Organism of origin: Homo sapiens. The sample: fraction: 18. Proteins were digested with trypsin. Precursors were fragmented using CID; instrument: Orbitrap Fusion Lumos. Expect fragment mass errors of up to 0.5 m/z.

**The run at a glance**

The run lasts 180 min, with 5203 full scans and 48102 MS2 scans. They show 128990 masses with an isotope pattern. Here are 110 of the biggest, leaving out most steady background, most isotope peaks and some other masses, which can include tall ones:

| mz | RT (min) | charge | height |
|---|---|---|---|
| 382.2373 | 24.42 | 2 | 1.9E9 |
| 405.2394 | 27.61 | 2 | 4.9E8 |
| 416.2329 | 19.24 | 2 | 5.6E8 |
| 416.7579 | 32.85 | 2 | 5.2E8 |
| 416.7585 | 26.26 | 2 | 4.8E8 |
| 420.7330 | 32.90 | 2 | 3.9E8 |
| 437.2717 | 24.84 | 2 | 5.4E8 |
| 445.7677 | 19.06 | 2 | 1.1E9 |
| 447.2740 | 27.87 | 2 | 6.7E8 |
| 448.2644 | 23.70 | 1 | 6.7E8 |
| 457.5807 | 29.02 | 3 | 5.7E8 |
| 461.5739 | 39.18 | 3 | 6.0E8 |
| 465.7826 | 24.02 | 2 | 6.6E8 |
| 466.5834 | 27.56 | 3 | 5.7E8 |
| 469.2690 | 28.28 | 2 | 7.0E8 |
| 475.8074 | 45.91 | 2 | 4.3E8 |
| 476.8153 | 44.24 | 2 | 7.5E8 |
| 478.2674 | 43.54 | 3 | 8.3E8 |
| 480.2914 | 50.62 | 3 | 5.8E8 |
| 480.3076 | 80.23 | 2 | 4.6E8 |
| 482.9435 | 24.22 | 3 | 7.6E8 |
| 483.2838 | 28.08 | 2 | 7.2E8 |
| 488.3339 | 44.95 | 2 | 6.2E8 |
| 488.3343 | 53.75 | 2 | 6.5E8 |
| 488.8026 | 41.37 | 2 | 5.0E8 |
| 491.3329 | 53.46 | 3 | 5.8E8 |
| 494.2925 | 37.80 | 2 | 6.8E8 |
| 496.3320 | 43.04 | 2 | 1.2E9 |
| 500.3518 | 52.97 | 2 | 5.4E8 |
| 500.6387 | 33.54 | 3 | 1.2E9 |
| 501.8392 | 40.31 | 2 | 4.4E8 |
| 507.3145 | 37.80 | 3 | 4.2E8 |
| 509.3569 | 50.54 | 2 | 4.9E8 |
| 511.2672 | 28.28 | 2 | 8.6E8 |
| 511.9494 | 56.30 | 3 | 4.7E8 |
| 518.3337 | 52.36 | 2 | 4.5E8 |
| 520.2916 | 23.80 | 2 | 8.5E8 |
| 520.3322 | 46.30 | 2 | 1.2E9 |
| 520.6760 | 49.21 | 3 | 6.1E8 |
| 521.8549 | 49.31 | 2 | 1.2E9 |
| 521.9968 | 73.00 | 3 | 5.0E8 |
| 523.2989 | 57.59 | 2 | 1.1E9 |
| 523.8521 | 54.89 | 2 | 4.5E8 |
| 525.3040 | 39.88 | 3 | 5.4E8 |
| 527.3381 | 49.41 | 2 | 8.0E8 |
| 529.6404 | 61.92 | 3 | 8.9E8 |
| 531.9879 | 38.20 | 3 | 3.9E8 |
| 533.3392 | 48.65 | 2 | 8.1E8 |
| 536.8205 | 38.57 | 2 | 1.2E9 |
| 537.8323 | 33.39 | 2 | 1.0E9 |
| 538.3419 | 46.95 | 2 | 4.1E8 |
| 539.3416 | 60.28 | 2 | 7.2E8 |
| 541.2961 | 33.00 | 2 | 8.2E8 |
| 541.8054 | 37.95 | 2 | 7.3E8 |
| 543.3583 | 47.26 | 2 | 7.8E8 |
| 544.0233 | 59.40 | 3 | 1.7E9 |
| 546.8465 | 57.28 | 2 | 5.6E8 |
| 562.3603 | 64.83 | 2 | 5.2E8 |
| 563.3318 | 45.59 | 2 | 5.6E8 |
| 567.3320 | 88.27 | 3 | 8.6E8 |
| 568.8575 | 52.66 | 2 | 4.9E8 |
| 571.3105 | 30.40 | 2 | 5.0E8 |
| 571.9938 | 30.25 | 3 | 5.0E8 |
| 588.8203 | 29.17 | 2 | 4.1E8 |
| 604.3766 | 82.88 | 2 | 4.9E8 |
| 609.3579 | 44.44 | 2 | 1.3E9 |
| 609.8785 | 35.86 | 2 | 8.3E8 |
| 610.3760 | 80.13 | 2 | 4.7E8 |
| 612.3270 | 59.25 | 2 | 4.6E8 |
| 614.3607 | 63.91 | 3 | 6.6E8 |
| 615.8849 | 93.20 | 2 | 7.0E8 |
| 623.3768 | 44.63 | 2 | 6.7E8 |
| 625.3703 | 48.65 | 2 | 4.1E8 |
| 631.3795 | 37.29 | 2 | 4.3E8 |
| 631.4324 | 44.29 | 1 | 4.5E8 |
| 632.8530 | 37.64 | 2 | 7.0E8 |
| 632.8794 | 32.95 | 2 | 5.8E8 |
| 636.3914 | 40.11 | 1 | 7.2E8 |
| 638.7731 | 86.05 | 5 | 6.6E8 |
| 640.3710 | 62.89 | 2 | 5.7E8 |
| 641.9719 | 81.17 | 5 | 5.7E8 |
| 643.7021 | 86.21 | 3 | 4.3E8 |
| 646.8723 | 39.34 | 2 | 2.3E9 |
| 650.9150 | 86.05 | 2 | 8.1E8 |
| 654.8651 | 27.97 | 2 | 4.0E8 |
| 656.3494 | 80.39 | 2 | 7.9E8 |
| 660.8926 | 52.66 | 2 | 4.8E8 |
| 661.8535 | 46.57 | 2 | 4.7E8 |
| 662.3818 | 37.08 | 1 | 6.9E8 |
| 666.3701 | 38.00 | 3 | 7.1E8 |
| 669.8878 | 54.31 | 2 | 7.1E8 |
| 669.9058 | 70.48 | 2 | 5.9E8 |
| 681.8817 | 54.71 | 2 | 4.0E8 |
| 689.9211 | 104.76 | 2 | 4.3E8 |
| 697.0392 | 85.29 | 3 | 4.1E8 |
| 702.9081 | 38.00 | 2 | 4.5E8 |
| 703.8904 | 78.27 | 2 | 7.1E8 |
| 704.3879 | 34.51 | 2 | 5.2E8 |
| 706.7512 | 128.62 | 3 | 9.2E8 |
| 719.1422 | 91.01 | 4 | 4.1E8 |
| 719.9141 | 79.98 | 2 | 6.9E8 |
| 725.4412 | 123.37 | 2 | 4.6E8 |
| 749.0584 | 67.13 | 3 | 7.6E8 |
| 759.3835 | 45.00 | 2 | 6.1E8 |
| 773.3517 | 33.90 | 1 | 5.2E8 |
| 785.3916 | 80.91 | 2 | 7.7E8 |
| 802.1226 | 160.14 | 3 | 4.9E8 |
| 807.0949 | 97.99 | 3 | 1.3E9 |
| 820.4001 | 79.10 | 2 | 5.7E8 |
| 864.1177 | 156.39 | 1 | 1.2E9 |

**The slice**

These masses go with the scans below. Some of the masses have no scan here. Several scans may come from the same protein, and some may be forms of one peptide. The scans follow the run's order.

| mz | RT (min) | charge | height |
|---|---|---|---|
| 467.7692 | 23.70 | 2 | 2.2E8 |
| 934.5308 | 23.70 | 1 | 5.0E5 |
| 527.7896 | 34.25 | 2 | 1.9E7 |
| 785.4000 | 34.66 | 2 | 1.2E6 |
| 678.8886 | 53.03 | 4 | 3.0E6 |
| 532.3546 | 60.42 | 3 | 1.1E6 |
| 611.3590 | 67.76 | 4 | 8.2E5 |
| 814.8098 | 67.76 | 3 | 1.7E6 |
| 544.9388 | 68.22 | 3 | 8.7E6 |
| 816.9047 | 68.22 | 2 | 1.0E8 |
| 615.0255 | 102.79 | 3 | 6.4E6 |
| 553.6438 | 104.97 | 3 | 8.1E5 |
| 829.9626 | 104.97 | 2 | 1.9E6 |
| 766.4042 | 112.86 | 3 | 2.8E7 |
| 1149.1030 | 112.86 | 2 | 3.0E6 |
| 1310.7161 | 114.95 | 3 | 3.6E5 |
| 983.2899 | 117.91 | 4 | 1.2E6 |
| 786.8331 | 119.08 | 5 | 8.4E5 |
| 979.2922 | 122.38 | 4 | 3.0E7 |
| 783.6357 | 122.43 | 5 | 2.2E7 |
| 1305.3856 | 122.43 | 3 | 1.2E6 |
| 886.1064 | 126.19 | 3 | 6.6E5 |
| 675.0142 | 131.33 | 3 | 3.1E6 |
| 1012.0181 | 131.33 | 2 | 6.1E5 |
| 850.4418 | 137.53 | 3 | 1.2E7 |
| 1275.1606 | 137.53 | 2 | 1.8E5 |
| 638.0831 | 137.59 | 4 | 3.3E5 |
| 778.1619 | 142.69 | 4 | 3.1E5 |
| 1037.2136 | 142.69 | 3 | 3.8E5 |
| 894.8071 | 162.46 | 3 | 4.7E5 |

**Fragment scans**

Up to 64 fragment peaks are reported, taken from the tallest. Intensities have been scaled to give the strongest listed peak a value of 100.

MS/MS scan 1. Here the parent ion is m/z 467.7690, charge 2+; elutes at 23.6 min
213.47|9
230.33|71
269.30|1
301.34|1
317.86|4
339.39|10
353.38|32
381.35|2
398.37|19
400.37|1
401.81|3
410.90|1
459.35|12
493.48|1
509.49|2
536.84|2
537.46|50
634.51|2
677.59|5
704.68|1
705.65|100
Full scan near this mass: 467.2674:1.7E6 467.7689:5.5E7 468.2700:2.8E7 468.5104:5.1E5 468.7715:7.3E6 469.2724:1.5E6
Annotated peaks:
y2: 230.33
b4++: 317.86
b5++: 353.38
y4: 398.37
b2: 400.37
b6++: 401.81
a3: 509.49
b3: 537.46
b4: 634.51
a5: 677.59
b5: 705.65
Best candidate: (tmt)-IGHPAPN
P(correct): 99%

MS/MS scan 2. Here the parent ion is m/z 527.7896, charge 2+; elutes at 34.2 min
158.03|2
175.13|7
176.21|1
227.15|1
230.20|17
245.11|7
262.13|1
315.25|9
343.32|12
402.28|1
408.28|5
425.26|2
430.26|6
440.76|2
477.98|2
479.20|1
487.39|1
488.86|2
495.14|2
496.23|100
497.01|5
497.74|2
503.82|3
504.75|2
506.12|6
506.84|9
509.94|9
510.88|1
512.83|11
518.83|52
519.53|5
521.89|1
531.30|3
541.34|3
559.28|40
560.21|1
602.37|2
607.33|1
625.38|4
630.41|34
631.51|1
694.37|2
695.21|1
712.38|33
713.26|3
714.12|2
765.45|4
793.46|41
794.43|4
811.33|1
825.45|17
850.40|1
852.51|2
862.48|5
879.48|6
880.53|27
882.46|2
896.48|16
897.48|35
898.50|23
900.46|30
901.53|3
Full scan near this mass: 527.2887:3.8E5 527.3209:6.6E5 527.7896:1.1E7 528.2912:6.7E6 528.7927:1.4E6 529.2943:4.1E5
Annotated peaks:
y1-NH3: 158.03
y1: 175.13
y2-NH3: 245.11
y2: 262.13
a1: 315.25
b1: 343.32
y3-NH3: 408.28
y3: 425.26
b2: 430.26
y4: 496.23
precursor-H2O++: 518.83
a3: 531.30
b3-H2O: 541.34
b3: 559.28
b3 13C: 560.21
y5: 625.38
b4: 630.41
b4 13C: 631.51
y6: 712.38
y6 13C: 713.26
a5: 765.45
b5: 793.46
b5 13C: 794.43
a6: 852.51
b6-H2O: 862.48
b6: 880.53
Best candidate: (tmt)-LSEAYSR
P(correct): 99%

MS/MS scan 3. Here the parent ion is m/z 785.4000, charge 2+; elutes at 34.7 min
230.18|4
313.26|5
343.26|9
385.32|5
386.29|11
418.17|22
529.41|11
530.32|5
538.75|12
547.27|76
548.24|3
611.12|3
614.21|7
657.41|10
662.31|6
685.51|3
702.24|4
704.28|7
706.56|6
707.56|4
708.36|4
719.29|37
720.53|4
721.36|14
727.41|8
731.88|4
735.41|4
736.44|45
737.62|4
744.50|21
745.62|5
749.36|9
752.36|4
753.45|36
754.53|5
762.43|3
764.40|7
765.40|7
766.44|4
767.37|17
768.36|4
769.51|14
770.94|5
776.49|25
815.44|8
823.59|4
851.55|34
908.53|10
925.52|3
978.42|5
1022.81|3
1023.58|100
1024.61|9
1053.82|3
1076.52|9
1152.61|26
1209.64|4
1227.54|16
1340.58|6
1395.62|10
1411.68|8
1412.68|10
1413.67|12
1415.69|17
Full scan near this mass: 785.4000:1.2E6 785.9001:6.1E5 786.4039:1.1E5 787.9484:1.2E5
Annotated peaks:
b1: 343.26
y4: 418.17
y8++: 538.75
y5: 547.27
y5 13C: 548.24
y9++: 614.21
y6: 662.31
y7-NH3: 702.24
y7: 719.29
precursor-H2O++: 776.49
a3: 823.59
b3: 851.55
b4: 908.53
b5: 1023.58
b5 13C: 1024.61
y8: 1076.52
b6: 1152.61
b7: 1209.64
y9: 1227.54
b9: 1395.62
Best candidate: (tmt)-IC(triox)K(tmt)GDEGGER
P(correct): 90%

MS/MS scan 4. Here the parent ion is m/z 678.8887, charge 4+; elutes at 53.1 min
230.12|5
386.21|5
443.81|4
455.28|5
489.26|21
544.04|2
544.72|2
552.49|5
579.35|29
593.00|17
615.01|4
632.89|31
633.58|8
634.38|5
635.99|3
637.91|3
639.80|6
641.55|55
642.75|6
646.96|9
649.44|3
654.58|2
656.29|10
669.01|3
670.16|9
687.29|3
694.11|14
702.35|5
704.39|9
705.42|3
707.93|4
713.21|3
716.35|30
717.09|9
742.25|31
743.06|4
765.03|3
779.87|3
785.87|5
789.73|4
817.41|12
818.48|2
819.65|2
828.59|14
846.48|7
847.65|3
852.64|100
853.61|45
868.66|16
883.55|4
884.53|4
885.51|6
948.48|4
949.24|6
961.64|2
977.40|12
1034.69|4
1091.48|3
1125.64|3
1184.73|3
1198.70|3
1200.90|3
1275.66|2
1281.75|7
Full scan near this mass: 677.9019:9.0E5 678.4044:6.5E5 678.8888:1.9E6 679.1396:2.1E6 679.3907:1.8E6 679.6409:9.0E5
Annotated peaks:
b3: 489.26
y9+++: 579.35
y6++: 593.00
y10+++: 632.89
y7++: 641.55
b5-NH3: 687.29
b13+++: 694.11
b5: 704.39
b5 13C: 705.42
b9++: 716.35
y13+++: 742.25
b10++: 765.03
b6: 817.41
b6 13C: 818.48
y9++: 868.66
y10++: 948.48
b7: 977.40
y6: 1184.73
y7: 1281.75
Best candidate: (tmt)-GSDSQLC(cam)PK(tmt)PPPK(tmt)PC(cam)K(tmt)
P(correct): 99%

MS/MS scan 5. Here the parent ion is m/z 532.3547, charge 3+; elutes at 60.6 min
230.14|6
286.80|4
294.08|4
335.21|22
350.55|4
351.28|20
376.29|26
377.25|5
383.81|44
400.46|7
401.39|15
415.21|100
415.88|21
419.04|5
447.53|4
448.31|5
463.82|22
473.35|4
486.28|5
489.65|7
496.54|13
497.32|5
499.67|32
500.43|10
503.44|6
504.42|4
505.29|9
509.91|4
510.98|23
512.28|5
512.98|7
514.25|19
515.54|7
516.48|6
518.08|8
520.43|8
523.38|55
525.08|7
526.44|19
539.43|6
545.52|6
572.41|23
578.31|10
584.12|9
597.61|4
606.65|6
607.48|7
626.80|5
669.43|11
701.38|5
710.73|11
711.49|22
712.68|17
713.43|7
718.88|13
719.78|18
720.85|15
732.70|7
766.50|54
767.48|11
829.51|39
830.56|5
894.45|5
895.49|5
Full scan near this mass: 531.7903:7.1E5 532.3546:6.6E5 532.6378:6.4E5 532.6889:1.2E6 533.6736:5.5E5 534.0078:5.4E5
Annotated peaks:
y4++: 335.21
y1: 376.29
y1 13C: 377.25
y5++: 383.81
b3++: 415.21
y6++: 448.31
b4++: 463.82
y7++: 505.29
precursor-H2O+++: 526.44
y3: 572.41
y4: 669.43
y5: 766.50
y5 13C: 767.48
b3: 829.51
b3 13C: 830.56
y6: 895.49
Best candidate: (tmt)-K(tmt)LEPPPVK(tmt)
P(correct): 99%

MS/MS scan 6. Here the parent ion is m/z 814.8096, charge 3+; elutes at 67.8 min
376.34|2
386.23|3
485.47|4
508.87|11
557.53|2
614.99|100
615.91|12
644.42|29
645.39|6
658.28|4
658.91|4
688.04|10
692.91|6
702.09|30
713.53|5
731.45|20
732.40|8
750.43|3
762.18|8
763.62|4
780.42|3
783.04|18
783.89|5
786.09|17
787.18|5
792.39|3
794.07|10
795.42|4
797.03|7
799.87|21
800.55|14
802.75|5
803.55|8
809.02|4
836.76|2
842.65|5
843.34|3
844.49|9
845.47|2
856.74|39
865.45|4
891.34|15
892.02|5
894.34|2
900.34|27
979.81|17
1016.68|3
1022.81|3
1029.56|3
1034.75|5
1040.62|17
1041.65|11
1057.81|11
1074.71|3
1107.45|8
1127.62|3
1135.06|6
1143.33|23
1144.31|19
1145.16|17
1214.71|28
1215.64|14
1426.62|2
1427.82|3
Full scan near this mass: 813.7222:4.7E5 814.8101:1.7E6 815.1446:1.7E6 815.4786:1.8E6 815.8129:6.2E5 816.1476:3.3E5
Annotated peaks:
y1: 376.34
b2: 386.23
b3: 485.47
b6++: 508.87
b7++: 557.53
b8++: 614.99
y4: 644.42
y4 13C: 645.39
b10-H2O++: 692.91
b10++: 702.09
y5-H2O: 713.53
y5: 731.45
y5 13C: 732.40
b11++: 750.43
b12++: 799.87
y6: 844.49
y6 13C: 845.47
b13++: 856.74
b14++: 900.34
y15++: 979.81
b6: 1016.68
y8: 1040.62
y8 13C: 1041.65
y17++: 1057.81
y9: 1127.62
y10: 1214.71
y10 13C: 1215.64
Best candidate: (tmt)-VGVSSK(tmt)PDSSPVLSPGNK(tmt)
P(correct): 99%

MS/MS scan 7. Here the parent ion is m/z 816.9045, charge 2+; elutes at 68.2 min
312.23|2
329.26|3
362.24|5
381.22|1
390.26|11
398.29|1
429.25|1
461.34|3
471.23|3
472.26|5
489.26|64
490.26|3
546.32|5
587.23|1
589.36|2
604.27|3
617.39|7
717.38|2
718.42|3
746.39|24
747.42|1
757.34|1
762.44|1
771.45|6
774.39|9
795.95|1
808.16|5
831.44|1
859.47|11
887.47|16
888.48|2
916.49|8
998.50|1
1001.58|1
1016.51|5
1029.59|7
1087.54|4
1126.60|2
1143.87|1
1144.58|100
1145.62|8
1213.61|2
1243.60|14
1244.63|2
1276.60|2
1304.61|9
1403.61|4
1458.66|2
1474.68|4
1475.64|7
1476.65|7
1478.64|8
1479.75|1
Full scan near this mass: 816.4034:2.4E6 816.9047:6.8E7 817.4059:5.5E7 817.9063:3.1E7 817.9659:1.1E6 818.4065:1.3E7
Annotated peaks:
y3-NH3: 312.23
y3: 329.26
a1: 362.24
b1: 390.26
a2: 461.34
y4 or b2: 489.26
b3: 546.32
y5: 604.27
b4: 617.39
a5: 718.42
b5: 746.39
b5 13C: 747.42
y7: 774.39
precursor-H2O++: 808.16
b6: 859.47
y8: 887.47
b7: 916.49
y9-H2O: 998.50
y9: 1016.51
b8: 1029.59
y10: 1087.54
y11: 1144.58
y11 13C: 1145.62
y12: 1243.60
y12 13C: 1244.63
a10: 1276.60
b10: 1304.61
Best candidate: (tmt)-C(cam)VGAELGLDC(cam)PGR
P(correct): 99%

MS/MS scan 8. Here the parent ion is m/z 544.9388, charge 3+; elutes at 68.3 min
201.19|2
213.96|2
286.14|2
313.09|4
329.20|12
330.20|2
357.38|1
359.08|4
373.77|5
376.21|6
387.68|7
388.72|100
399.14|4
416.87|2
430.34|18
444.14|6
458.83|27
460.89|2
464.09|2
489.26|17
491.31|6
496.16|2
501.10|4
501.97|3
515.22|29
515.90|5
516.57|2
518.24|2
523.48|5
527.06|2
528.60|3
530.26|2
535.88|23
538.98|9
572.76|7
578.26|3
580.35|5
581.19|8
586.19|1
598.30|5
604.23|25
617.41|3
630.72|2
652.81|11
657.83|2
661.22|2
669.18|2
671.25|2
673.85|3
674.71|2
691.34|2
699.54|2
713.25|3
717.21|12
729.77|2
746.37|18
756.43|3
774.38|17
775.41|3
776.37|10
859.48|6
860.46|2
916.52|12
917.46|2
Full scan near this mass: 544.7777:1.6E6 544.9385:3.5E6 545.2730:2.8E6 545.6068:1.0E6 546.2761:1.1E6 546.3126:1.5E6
Same neutral mass as scan 7, in a different charge state and at about the same time. Shared peaks include scan 7's b4, b5, b6, b7, y3, y5 and y7.
Annotated peaks:
y3: 329.20
y6++: 359.08
y7++: 387.68
b6++: 430.34
y8++: 444.14
b7++: 458.83
y4 or b2: 489.26
b8++: 515.22
a3: 518.24
precursor-H2O+++: 538.98
y5: 604.23
b4: 617.41
b10++: 652.81
y6: 717.21
b5: 746.37
y7: 774.38
y7 13C: 775.41
b6: 859.48
b6 13C: 860.46
b7: 916.52
b7 13C: 917.46
Best candidate: (tmt)-C(cam)VGAELGLDC(cam)PGR
P(correct): 99%

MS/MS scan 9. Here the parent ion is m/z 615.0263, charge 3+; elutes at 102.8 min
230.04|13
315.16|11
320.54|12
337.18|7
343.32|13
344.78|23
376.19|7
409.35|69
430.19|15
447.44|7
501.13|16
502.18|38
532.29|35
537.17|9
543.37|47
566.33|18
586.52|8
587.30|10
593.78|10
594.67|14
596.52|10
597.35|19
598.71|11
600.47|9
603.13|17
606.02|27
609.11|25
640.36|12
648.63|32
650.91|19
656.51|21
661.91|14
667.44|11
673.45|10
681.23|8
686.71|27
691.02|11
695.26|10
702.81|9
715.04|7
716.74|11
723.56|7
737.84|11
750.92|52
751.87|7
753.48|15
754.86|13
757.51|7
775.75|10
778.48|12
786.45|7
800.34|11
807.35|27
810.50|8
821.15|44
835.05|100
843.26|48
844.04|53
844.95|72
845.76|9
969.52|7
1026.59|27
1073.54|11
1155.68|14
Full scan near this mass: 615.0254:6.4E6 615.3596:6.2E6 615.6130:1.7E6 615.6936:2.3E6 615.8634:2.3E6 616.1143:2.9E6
Annotated peaks:
a1: 315.16
b1: 343.32
y5++: 344.78
y6++: 409.35
b2: 430.19
y13+++: 501.13
y4: 532.29
b3: 543.37
precursor-H2O+++: 609.11
b4: 640.36
y11++: 650.91
b10++: 656.51
y13++: 750.92
b5: 753.48
b12++: 778.48
b6: 810.50
b13++: 835.05
b8: 1026.59
y9-NH3: 1073.54
b9: 1155.68
Best candidate: (tmt)-ISLPLGSEERPFLR
P(correct): 99%

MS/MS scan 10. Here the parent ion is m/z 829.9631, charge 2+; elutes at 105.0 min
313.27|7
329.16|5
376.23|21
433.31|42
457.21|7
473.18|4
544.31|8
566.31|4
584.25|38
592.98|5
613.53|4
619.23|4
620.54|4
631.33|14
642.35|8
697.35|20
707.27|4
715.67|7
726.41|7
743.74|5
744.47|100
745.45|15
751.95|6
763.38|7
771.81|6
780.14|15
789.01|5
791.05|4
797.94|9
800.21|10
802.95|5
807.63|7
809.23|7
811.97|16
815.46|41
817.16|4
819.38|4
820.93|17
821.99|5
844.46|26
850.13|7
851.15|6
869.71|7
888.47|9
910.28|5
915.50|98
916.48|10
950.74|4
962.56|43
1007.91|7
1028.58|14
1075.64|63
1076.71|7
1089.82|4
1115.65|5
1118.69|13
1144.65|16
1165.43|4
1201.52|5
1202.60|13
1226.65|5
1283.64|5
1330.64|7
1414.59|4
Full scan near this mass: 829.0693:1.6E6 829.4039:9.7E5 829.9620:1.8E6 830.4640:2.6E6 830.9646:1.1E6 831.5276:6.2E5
Annotated peaks:
b1: 329.16
y1: 376.23
y2: 433.31
b2: 457.21
b3: 544.31
y3-H2O: 566.31
y3: 584.25
b4: 631.33
y4: 697.35
b5-H2O: 726.41
b5: 744.47
b5 13C: 745.45
b6: 815.46
precursor-H2O++: 820.93
y5: 844.46
y6: 915.50
y6 13C: 916.48
b7: 962.56
y7: 1028.58
b8: 1075.64
b8 13C: 1076.71
y8: 1115.65
y9: 1202.60
b9: 1226.65
b10: 1283.64
y10: 1330.64
Best candidate: (tmt)-VQSSIAFLC(triox)GK(tmt)
P(correct): 90%

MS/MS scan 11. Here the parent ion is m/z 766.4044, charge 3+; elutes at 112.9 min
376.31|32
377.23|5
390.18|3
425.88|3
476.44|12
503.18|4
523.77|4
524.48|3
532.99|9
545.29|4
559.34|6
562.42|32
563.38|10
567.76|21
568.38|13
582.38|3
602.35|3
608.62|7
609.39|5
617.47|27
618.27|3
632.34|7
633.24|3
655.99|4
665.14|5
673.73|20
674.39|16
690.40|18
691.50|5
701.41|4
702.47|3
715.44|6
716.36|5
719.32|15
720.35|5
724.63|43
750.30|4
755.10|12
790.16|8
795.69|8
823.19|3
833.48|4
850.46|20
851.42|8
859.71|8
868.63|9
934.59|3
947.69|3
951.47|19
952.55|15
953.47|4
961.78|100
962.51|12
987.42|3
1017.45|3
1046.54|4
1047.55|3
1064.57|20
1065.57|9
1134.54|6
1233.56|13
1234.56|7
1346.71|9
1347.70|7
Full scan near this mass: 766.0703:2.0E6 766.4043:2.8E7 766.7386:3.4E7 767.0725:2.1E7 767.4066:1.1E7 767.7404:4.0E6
Annotated peaks:
y1: 376.31
y1 13C: 377.23
y4++: 425.88
y5++: 476.44
y6++: 532.99
y2: 562.42
y2 13C: 563.38
b9++: 567.76
y7++: 582.38
b10++: 617.47
b4: 632.34
b4 13C: 633.24
y8++: 655.99
b11++: 673.73
y3: 690.40
y3 13C: 691.50
b5-H2O: 701.41
b12-H2O++: 715.44
b5: 719.32
b5 13C: 720.35
b12++: 724.63
y11++: 790.16
b13-H2O++: 795.69
y4: 850.46
y4 13C: 851.42
b14++ or y13-NH3++: 868.63
y5: 951.47
b15++: 961.78
b8: 987.42
y6-H2O: 1046.54
y6: 1064.57
y6 13C: 1065.57
b9: 1134.54
b10: 1233.56
b10 13C: 1234.56
b11: 1346.71
b11 13C: 1347.70
Best candidate: (tmt)-DSLSSPGNFVLTC(cam)QWK(tmt)
P(correct): 99%

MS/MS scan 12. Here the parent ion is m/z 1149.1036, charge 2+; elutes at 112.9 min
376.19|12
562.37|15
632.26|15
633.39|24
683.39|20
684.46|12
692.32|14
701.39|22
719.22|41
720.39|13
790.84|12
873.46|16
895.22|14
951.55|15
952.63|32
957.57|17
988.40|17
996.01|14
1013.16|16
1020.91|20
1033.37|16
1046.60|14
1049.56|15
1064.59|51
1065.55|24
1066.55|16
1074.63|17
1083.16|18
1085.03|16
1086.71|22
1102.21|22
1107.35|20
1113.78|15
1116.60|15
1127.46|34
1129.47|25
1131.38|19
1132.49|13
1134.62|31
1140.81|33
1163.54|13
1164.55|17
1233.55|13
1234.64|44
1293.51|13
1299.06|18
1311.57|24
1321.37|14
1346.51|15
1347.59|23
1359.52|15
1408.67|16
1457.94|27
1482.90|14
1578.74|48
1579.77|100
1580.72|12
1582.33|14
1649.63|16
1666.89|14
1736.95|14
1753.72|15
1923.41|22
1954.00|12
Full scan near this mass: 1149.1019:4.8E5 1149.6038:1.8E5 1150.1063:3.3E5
Same neutral mass as scan 11, at another charge and at about the same time. The peaks in common include scan 11's b5, b9, b10, b11, y1, y2, y5 and y6.
Annotated peaks:
y1: 376.19
y2: 562.37
b4: 632.26
b5-H2O: 701.39
b5: 719.22
b5 13C: 720.39
b7: 873.46
y5: 951.55
y6-H2O: 1046.60
y6: 1064.59
y6 13C: 1065.55
b9-H2O: 1116.60
b9: 1134.62
y7: 1163.54
b10: 1233.55
b11: 1346.51
y11: 1578.74
Best candidate: (tmt)-DSLSSPGNFVLTC(cam)QWK(tmt)
P(correct): 99%

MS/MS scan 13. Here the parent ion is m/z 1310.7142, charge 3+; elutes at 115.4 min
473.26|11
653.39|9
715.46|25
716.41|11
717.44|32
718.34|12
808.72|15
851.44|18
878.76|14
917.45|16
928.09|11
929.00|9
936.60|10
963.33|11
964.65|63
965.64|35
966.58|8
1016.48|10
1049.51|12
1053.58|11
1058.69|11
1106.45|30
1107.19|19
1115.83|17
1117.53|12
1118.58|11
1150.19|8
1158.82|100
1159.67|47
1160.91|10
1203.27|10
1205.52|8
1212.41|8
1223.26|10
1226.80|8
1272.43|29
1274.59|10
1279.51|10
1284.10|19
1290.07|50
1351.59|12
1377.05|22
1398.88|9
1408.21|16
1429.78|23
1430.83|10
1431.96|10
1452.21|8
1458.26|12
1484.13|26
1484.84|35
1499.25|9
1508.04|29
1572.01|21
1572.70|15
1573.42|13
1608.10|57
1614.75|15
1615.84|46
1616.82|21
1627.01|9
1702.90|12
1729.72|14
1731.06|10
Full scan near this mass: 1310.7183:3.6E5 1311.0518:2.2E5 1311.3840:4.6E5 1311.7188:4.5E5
Annotated peaks:
y2: 473.26
b9++: 715.46
y4: 717.44
y4 13C: 718.34
b3 or y14++: 851.44
b12++: 878.76
y6: 917.45
b13++: 928.09
a4: 936.60
b4: 964.65
b4 13C: 965.64
y7: 1016.48
b16++: 1058.69
y8: 1117.53
y8 13C: 1118.58
b18++: 1158.82
b9: 1429.78
b9 13C: 1430.83
b24++: 1458.26
y27++: 1484.13
b26++: 1572.01
y13: 1614.75
b29++: 1729.72
Best candidate: (tmt)-K(tmt)YTLPPGVDPTQVSSSLSPEGTLTVEAPM(ox)PK(tmt)
P(correct): 90%

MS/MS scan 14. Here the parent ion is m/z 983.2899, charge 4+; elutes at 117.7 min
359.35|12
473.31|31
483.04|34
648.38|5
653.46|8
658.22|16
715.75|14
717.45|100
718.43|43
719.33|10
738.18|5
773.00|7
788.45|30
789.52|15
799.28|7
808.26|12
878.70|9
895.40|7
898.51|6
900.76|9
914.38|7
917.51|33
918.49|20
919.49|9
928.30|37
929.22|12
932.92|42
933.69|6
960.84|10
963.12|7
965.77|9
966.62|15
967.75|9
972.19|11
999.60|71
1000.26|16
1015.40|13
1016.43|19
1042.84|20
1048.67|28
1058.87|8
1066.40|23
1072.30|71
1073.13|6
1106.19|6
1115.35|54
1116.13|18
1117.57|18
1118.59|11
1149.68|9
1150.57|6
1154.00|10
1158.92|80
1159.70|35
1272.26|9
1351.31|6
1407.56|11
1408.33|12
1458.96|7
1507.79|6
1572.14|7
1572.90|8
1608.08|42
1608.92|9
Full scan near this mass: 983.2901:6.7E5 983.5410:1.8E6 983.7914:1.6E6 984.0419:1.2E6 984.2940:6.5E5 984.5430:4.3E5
The same neutral mass as scan 13, at another charge, but 2 min later. Shared peaks include scan 13's b16++, b18++, b26++, y2, y4, y6, y7 and y8.
Annotated peaks:
y4++: 359.35
y2: 473.31
b4++: 483.04
b8++: 658.22
b9++: 715.75
y4: 717.45
y4 13C: 718.43
y5: 788.45
y5 13C: 789.52
b12++: 878.70
y6: 917.51
y6 13C: 918.49
b13++: 928.30
b15++: 1015.40
y7: 1016.43
b16++: 1058.87
b17-H2O++: 1106.19
b17++: 1115.35
y8: 1117.57
y8 13C: 1118.59
b18-H2O++: 1149.68
b18++: 1158.92
b23++: 1407.56
b25++: 1507.79
b26++: 1572.14
Best candidate: (tmt)-K(tmt)YTLPPGVDPTQVSSSLSPEGTLTVEAPM(ox)PK(tmt)
P(correct): 99%

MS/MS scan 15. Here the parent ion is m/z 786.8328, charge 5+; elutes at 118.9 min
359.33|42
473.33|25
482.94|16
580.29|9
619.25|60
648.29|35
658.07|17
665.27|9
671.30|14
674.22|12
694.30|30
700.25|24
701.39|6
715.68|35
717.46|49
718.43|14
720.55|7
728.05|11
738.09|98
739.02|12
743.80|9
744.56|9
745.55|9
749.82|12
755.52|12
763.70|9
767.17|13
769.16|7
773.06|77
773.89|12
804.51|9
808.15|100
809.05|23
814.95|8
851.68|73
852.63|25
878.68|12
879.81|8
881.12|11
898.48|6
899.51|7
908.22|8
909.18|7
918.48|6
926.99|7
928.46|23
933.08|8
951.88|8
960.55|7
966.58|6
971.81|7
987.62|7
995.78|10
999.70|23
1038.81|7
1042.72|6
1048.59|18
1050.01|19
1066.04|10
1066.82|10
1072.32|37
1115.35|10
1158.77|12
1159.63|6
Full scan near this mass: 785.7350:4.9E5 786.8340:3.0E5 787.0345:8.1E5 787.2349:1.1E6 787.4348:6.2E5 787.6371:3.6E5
The same neutral mass as scan 14, in a different charge state. The peaks in common include scan 14's b4++, b8++, b9++, b12++, b17++, y2 and y4.
Annotated peaks:
y4++ or y1-NH3: 359.33
y2: 473.33
b4++: 482.94
b8++: 658.07
b9++: 715.68
y4: 717.46
y4 13C: 718.43
y13++: 808.15
b3 or y14++: 851.68
b12++: 878.68
y15++: 908.22
y16++: 951.88
b14++: 971.81
y18++: 1038.81
b17++: 1115.35
b6 or b18++: 1158.77
Best candidate: (tmt)-K(tmt)YTLPPGVDPTQVSSSLSPEGTLTVEAPM(ox)PK(tmt)
P(correct): 99%

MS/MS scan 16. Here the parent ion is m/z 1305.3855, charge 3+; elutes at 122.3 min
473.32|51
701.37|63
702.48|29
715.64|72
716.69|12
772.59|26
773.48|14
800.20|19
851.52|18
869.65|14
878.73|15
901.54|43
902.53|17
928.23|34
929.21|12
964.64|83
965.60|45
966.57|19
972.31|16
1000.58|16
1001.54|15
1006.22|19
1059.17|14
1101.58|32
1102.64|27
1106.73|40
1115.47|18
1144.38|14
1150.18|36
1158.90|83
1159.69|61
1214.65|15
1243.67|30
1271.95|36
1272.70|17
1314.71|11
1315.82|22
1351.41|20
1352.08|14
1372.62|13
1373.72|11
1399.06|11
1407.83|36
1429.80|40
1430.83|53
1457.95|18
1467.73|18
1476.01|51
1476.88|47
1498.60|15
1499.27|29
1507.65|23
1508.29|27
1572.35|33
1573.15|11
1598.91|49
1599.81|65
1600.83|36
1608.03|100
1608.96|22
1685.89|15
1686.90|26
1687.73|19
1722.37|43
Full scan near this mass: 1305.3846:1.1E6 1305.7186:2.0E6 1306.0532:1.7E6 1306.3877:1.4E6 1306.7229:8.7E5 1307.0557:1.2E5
Relative to scan 13, this peptide measures about 15.99 Da lighter. The peaks in common include that scan's b4, b9, b9++, b12++, b13++, b18++, b24++ and y2. Shifted by that mass: scan 13's y4 to 701.37, y6 to 901.54, y7 to 1000.58, y8 to 1101.58, y13 to 1598.91.
Annotated peaks:
y2: 473.32
y4: 701.37
y4 13C: 702.48
b9++: 715.64
y5: 772.59
y5 13C: 773.48
y13++: 800.20
b3: 851.52
b12++: 878.73
y6: 901.54
y6 13C: 902.53
b13++: 928.23
b4: 964.64
b4 13C: 965.60
y7: 1000.58
b15-H2O++: 1006.22
y8: 1101.58
y8 13C: 1102.64
b17++: 1115.47
y20++: 1144.38
b18++: 1158.90
y9: 1214.65
b20++: 1271.95
b8: 1314.71
y10: 1315.82
b9: 1429.80
b24++: 1457.95
y27++: 1476.01
b25++: 1507.65
y13: 1598.91
y14: 1685.89
Best candidate: (tmt)-K(tmt)YTLPPGVDPTQVSSSLSPEGTLTVEAPMPK(tmt)
P(correct): 99%

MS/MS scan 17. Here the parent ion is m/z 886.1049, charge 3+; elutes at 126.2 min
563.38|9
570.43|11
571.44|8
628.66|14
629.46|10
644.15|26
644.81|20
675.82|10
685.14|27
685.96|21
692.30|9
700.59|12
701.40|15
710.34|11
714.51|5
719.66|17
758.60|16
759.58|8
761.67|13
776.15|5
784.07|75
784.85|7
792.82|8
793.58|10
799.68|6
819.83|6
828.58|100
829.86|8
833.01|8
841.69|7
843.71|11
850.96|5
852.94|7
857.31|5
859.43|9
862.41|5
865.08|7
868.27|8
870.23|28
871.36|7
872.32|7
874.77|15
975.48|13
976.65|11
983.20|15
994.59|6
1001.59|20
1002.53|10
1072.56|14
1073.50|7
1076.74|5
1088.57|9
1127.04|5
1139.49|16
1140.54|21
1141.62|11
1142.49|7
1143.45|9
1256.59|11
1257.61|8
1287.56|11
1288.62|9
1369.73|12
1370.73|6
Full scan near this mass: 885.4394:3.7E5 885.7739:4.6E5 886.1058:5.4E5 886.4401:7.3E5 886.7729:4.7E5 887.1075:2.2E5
Annotated peaks:
y5: 563.38
y6: 692.30
b11-H2O++: 710.34
b11++: 719.66
b12-H2O++: 784.07
b12++: 792.82
b13++: 828.58
y15++: 841.69
b6: 862.41
b7: 975.48
b16++: 983.20
y9: 1001.59
y9 13C: 1002.53
y10: 1072.56
y10 13C: 1073.50
b8: 1088.57
Best candidate: (tmt)-VDGETMIIM(ox)DSFALPVEGTETR
P(correct): 90%

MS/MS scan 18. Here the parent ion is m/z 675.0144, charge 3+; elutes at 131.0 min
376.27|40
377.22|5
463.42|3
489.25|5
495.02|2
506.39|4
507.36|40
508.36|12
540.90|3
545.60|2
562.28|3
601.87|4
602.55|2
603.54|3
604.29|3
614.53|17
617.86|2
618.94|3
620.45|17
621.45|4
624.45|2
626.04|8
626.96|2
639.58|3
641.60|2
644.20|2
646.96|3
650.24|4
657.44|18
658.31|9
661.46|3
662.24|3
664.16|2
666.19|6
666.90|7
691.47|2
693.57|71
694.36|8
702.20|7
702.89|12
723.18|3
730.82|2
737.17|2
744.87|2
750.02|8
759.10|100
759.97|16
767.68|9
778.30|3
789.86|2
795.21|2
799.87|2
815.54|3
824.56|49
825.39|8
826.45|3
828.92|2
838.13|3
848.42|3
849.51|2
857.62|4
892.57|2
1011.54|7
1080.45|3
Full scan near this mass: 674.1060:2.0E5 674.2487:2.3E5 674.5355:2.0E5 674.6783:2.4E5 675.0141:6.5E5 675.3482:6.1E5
Annotated peaks:
y1: 376.27
y1 13C: 377.22
y2: 507.36
y2 13C: 508.36
b9-H2O++: 614.53
y3: 620.45
y3 13C: 621.45
y4: 691.47
b11-H2O++ or y10-H2O++: 693.57
b12++: 759.10
b13++: 824.56
b6: 848.42
b6 13C: 849.51
b7: 1011.54
Best candidate: (tmt)-DSMGDLYSFSALMK(tmt)
P(correct): 99%

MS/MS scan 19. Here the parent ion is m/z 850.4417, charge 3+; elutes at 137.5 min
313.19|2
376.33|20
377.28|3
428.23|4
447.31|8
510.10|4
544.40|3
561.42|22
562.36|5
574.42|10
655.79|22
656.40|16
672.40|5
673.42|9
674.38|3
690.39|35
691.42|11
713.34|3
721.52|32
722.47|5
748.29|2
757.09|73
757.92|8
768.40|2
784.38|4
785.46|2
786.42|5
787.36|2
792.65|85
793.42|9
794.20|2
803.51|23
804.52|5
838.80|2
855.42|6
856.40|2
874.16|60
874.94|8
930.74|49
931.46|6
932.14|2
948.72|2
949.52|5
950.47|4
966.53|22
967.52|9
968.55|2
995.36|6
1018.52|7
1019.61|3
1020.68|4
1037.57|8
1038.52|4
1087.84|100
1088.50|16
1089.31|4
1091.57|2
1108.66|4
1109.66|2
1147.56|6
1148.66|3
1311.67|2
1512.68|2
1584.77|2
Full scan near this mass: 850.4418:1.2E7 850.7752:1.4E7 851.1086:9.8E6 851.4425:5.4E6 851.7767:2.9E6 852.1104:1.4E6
Annotated peaks:
y1: 376.33
y1 13C: 377.28
y2: 447.31
y3-NH3: 544.40
y3: 561.42
y3 13C: 562.36
b9++: 574.42
b10++: 655.79
y4-H2O: 672.40
y4-NH3: 673.42
y4-NH3 13C: 674.38
y4: 690.39
y4 13C: 691.42
b5: 713.34
b11++: 721.52
b12++: 757.09
b6: 784.38
y5-NH3: 786.42
y5-NH3 13C: 787.36
b13++: 792.65
y5: 803.51
y5 13C: 804.52
b7: 855.42
b7 13C: 856.40
b14++: 874.16
b15++: 930.74
y6-NH3: 949.52
y6: 966.53
y6 13C: 967.52
y7: 1037.57
y7 13C: 1038.52
b18++: 1087.84
y8-NH3: 1091.57
y8: 1108.66
y8 13C: 1109.66
b9: 1147.56
b9 13C: 1148.66
b12: 1512.68
Best candidate: (tmt)-VNAQAAAYEYMAAYIENAK(tmt)
P(correct): 99%

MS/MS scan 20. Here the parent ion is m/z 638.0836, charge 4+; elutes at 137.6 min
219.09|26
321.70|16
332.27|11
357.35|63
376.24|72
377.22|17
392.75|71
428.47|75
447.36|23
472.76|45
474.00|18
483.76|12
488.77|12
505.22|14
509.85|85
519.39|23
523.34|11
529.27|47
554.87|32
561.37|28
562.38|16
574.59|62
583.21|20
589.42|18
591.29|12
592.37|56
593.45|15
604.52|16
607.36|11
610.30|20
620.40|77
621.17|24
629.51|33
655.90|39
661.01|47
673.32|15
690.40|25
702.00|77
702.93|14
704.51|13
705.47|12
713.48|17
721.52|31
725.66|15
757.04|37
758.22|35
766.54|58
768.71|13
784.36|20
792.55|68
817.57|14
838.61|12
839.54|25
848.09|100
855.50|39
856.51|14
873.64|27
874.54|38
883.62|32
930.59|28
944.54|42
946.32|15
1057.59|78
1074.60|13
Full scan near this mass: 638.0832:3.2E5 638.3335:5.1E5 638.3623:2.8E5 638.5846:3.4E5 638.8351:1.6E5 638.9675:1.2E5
The same neutral mass as scan 19, at another charge and at about the same time. The peaks in common include scan 19's b11++, b12++, b13++, b15++, y1, y2, y3 and y4.
Annotated peaks:
y1: 376.24
y1 13C: 377.22
y2: 447.36
y6++: 483.76
y7++: 519.39
y8++: 554.87
y3: 561.37
b9++: 574.59
y9++: 620.40
b10++: 655.90
y4-NH3: 673.32
y4: 690.40
y10++: 702.00
b5: 713.48
b11++: 721.52
b12++: 757.04
y11++: 766.54
b6: 784.36
b13++: 792.55
y12++: 848.09
b7: 855.50
b7 13C: 856.51
y13++: 883.62
b15++: 930.59
Best candidate: (tmt)-VNAQAAAYEYMAAYIENAK(tmt)
P(correct): 99%

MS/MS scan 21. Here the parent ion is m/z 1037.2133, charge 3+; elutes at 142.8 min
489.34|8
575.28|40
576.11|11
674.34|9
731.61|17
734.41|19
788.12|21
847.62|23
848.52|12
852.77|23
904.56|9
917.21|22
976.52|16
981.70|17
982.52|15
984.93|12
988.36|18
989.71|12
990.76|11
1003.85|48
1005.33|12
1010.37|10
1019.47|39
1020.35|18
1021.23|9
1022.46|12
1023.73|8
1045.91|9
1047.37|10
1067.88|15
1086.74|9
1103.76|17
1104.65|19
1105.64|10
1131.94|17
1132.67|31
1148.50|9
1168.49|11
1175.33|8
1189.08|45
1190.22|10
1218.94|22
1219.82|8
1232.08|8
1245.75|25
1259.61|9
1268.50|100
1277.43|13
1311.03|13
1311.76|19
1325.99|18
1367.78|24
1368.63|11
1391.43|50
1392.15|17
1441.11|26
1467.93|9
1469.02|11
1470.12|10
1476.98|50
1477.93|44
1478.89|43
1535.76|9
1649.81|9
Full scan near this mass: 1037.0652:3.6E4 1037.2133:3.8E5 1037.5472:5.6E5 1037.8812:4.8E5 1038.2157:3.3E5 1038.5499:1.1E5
Annotated peaks:
y2: 489.34
b3: 575.28
b3 13C: 576.11
b4: 674.34
y8++: 731.61
y4: 734.41
y9++: 788.12
y5: 847.62
y5 13C: 848.52
y10++: 852.77
b6: 904.56
y11++: 917.21
y6: 976.52
y12++: 981.70
b13++: 1003.85
b7: 1019.47
b7 13C: 1020.35
y13++: 1045.91
y14++: 1103.76
y7: 1104.65
y7 13C: 1105.64
b15++: 1131.94
b8: 1148.50
b16++: 1189.08
y16++: 1218.94
b17++: 1245.75
y17++: 1268.50
b9: 1277.43
b18++: 1311.03
y18++: 1325.99
b19++: 1367.78
y19++: 1391.43
b11: 1535.76
Best candidate: (tmt)-VMDVTEDEEEEIK(tmt)QEINMLK(tmt)
P(correct): 99%

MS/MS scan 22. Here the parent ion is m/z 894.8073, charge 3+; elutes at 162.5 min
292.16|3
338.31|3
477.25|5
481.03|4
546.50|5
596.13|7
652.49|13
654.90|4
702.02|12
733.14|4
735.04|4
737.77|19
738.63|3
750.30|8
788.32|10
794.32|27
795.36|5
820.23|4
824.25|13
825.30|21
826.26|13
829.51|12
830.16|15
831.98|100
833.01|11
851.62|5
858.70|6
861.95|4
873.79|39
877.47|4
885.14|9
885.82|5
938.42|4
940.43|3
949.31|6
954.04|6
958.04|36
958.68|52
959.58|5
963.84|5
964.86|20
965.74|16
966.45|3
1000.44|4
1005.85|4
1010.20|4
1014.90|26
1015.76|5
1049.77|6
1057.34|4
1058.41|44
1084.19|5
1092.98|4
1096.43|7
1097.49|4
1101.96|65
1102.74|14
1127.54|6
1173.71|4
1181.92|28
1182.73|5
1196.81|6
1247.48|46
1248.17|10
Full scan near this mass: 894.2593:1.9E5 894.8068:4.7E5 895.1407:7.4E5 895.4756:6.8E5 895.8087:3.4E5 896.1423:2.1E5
Annotated peaks: none
Best candidate: unknown

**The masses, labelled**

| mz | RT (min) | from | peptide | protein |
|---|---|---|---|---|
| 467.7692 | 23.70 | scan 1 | (tmt)-IGHPAPN | PRDX1 |
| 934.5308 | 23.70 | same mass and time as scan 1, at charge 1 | (tmt)-IGHPAPN | PRDX1 |
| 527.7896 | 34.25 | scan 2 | (tmt)-LSEAYSR | BCAR3 |
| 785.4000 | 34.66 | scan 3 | (tmt)-IC(triox)K(tmt)GDEGGER | SEMA4B |
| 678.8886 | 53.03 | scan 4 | (tmt)-GSDSQLC(cam)PK(tmt)PPPK(tmt)PC(cam)K(tmt) | BCAR3 |
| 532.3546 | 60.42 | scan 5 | (tmt)-K(tmt)LEPPPVK(tmt) | BCAR3 |
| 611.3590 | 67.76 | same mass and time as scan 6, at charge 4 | (tmt)-VGVSSK(tmt)PDSSPVLSPGNK(tmt) | MINK1 |
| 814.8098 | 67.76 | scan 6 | (tmt)-VGVSSK(tmt)PDSSPVLSPGNK(tmt) | MINK1 |
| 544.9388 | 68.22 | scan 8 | (tmt)-C(cam)VGAELGLDC(cam)PGR | UPP1 |
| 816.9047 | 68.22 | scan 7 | (tmt)-C(cam)VGAELGLDC(cam)PGR | UPP1 |
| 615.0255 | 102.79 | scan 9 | (tmt)-ISLPLGSEERPFLR | SEMA4B |
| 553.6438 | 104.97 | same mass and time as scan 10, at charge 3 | (tmt)-VQSSIAFLC(triox)GK(tmt) | IGF2R |
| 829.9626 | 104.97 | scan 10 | (tmt)-VQSSIAFLC(triox)GK(tmt) | IGF2R |
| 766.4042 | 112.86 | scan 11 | (tmt)-DSLSSPGNFVLTC(cam)QWK(tmt) | BCAR3 |
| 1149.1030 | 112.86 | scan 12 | (tmt)-DSLSSPGNFVLTC(cam)QWK(tmt) | BCAR3 |
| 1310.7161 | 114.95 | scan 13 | (tmt)-K(tmt)YTLPPGVDPTQVSSSLSPEGTLTVEAPM(ox)PK(tmt) | HSPB1 |
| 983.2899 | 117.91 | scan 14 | (tmt)-K(tmt)YTLPPGVDPTQVSSSLSPEGTLTVEAPM(ox)PK(tmt) | HSPB1 |
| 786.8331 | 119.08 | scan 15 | (tmt)-K(tmt)YTLPPGVDPTQVSSSLSPEGTLTVEAPM(ox)PK(tmt) | HSPB1 |
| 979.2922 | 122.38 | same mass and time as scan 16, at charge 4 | (tmt)-K(tmt)YTLPPGVDPTQVSSSLSPEGTLTVEAPMPK(tmt) | HSPB1 |
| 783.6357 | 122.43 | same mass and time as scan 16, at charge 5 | (tmt)-K(tmt)YTLPPGVDPTQVSSSLSPEGTLTVEAPMPK(tmt) | HSPB1 |
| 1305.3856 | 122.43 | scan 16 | (tmt)-K(tmt)YTLPPGVDPTQVSSSLSPEGTLTVEAPMPK(tmt) | HSPB1 |
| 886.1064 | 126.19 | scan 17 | (tmt)-VDGETMIIM(ox)DSFALPVEGTETR | COPS5 |
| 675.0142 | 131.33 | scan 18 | (tmt)-DSMGDLYSFSALMK(tmt) | BCAR3 |
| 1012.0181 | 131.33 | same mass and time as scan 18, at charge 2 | (tmt)-DSMGDLYSFSALMK(tmt) | BCAR3 |
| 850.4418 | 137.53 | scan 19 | (tmt)-VNAQAAAYEYMAAYIENAK(tmt) | COPS5 |
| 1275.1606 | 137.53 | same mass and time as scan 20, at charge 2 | (tmt)-VNAQAAAYEYMAAYIENAK(tmt) | COPS5 |
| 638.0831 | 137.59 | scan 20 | (tmt)-VNAQAAAYEYMAAYIENAK(tmt) | COPS5 |
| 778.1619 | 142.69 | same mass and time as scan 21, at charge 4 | (tmt)-VMDVTEDEEEEIK(tmt)QEINMLK(tmt) | MINK1 |
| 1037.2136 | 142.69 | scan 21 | (tmt)-VMDVTEDEEEEIK(tmt)QEINMLK(tmt) | MINK1 |
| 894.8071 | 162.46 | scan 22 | not assigned | - |

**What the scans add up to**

- Scans 2, 4, 5, 11, 12 and 18: 5 peptides of Breast cancer anti-estrogen resistance protein 3 (BCAR3, O75815). These scans cover residues 178-193, 208-214, 394-409, 639-652 and 814-821 of its 825 residues.
- Scans 3 and 9: 2 peptides of Semaphorin-4B (SEMA4B, Q9NPR2). These scans cover residues 48-61 and 285-294 of its 837 residues.
- Scans 6 and 21: 2 peptides of Misshapen-like kinase 1 (MINK1, Q8N4C8). These scans cover residues 55-74 and 769-786 of its 1332 residues.
- Scans 17, 19 and 20: 2 peptides of COP9 signalosome complex subunit 5 (COPS5, Q92905). These scans cover residues 85-125 of its 334 residues.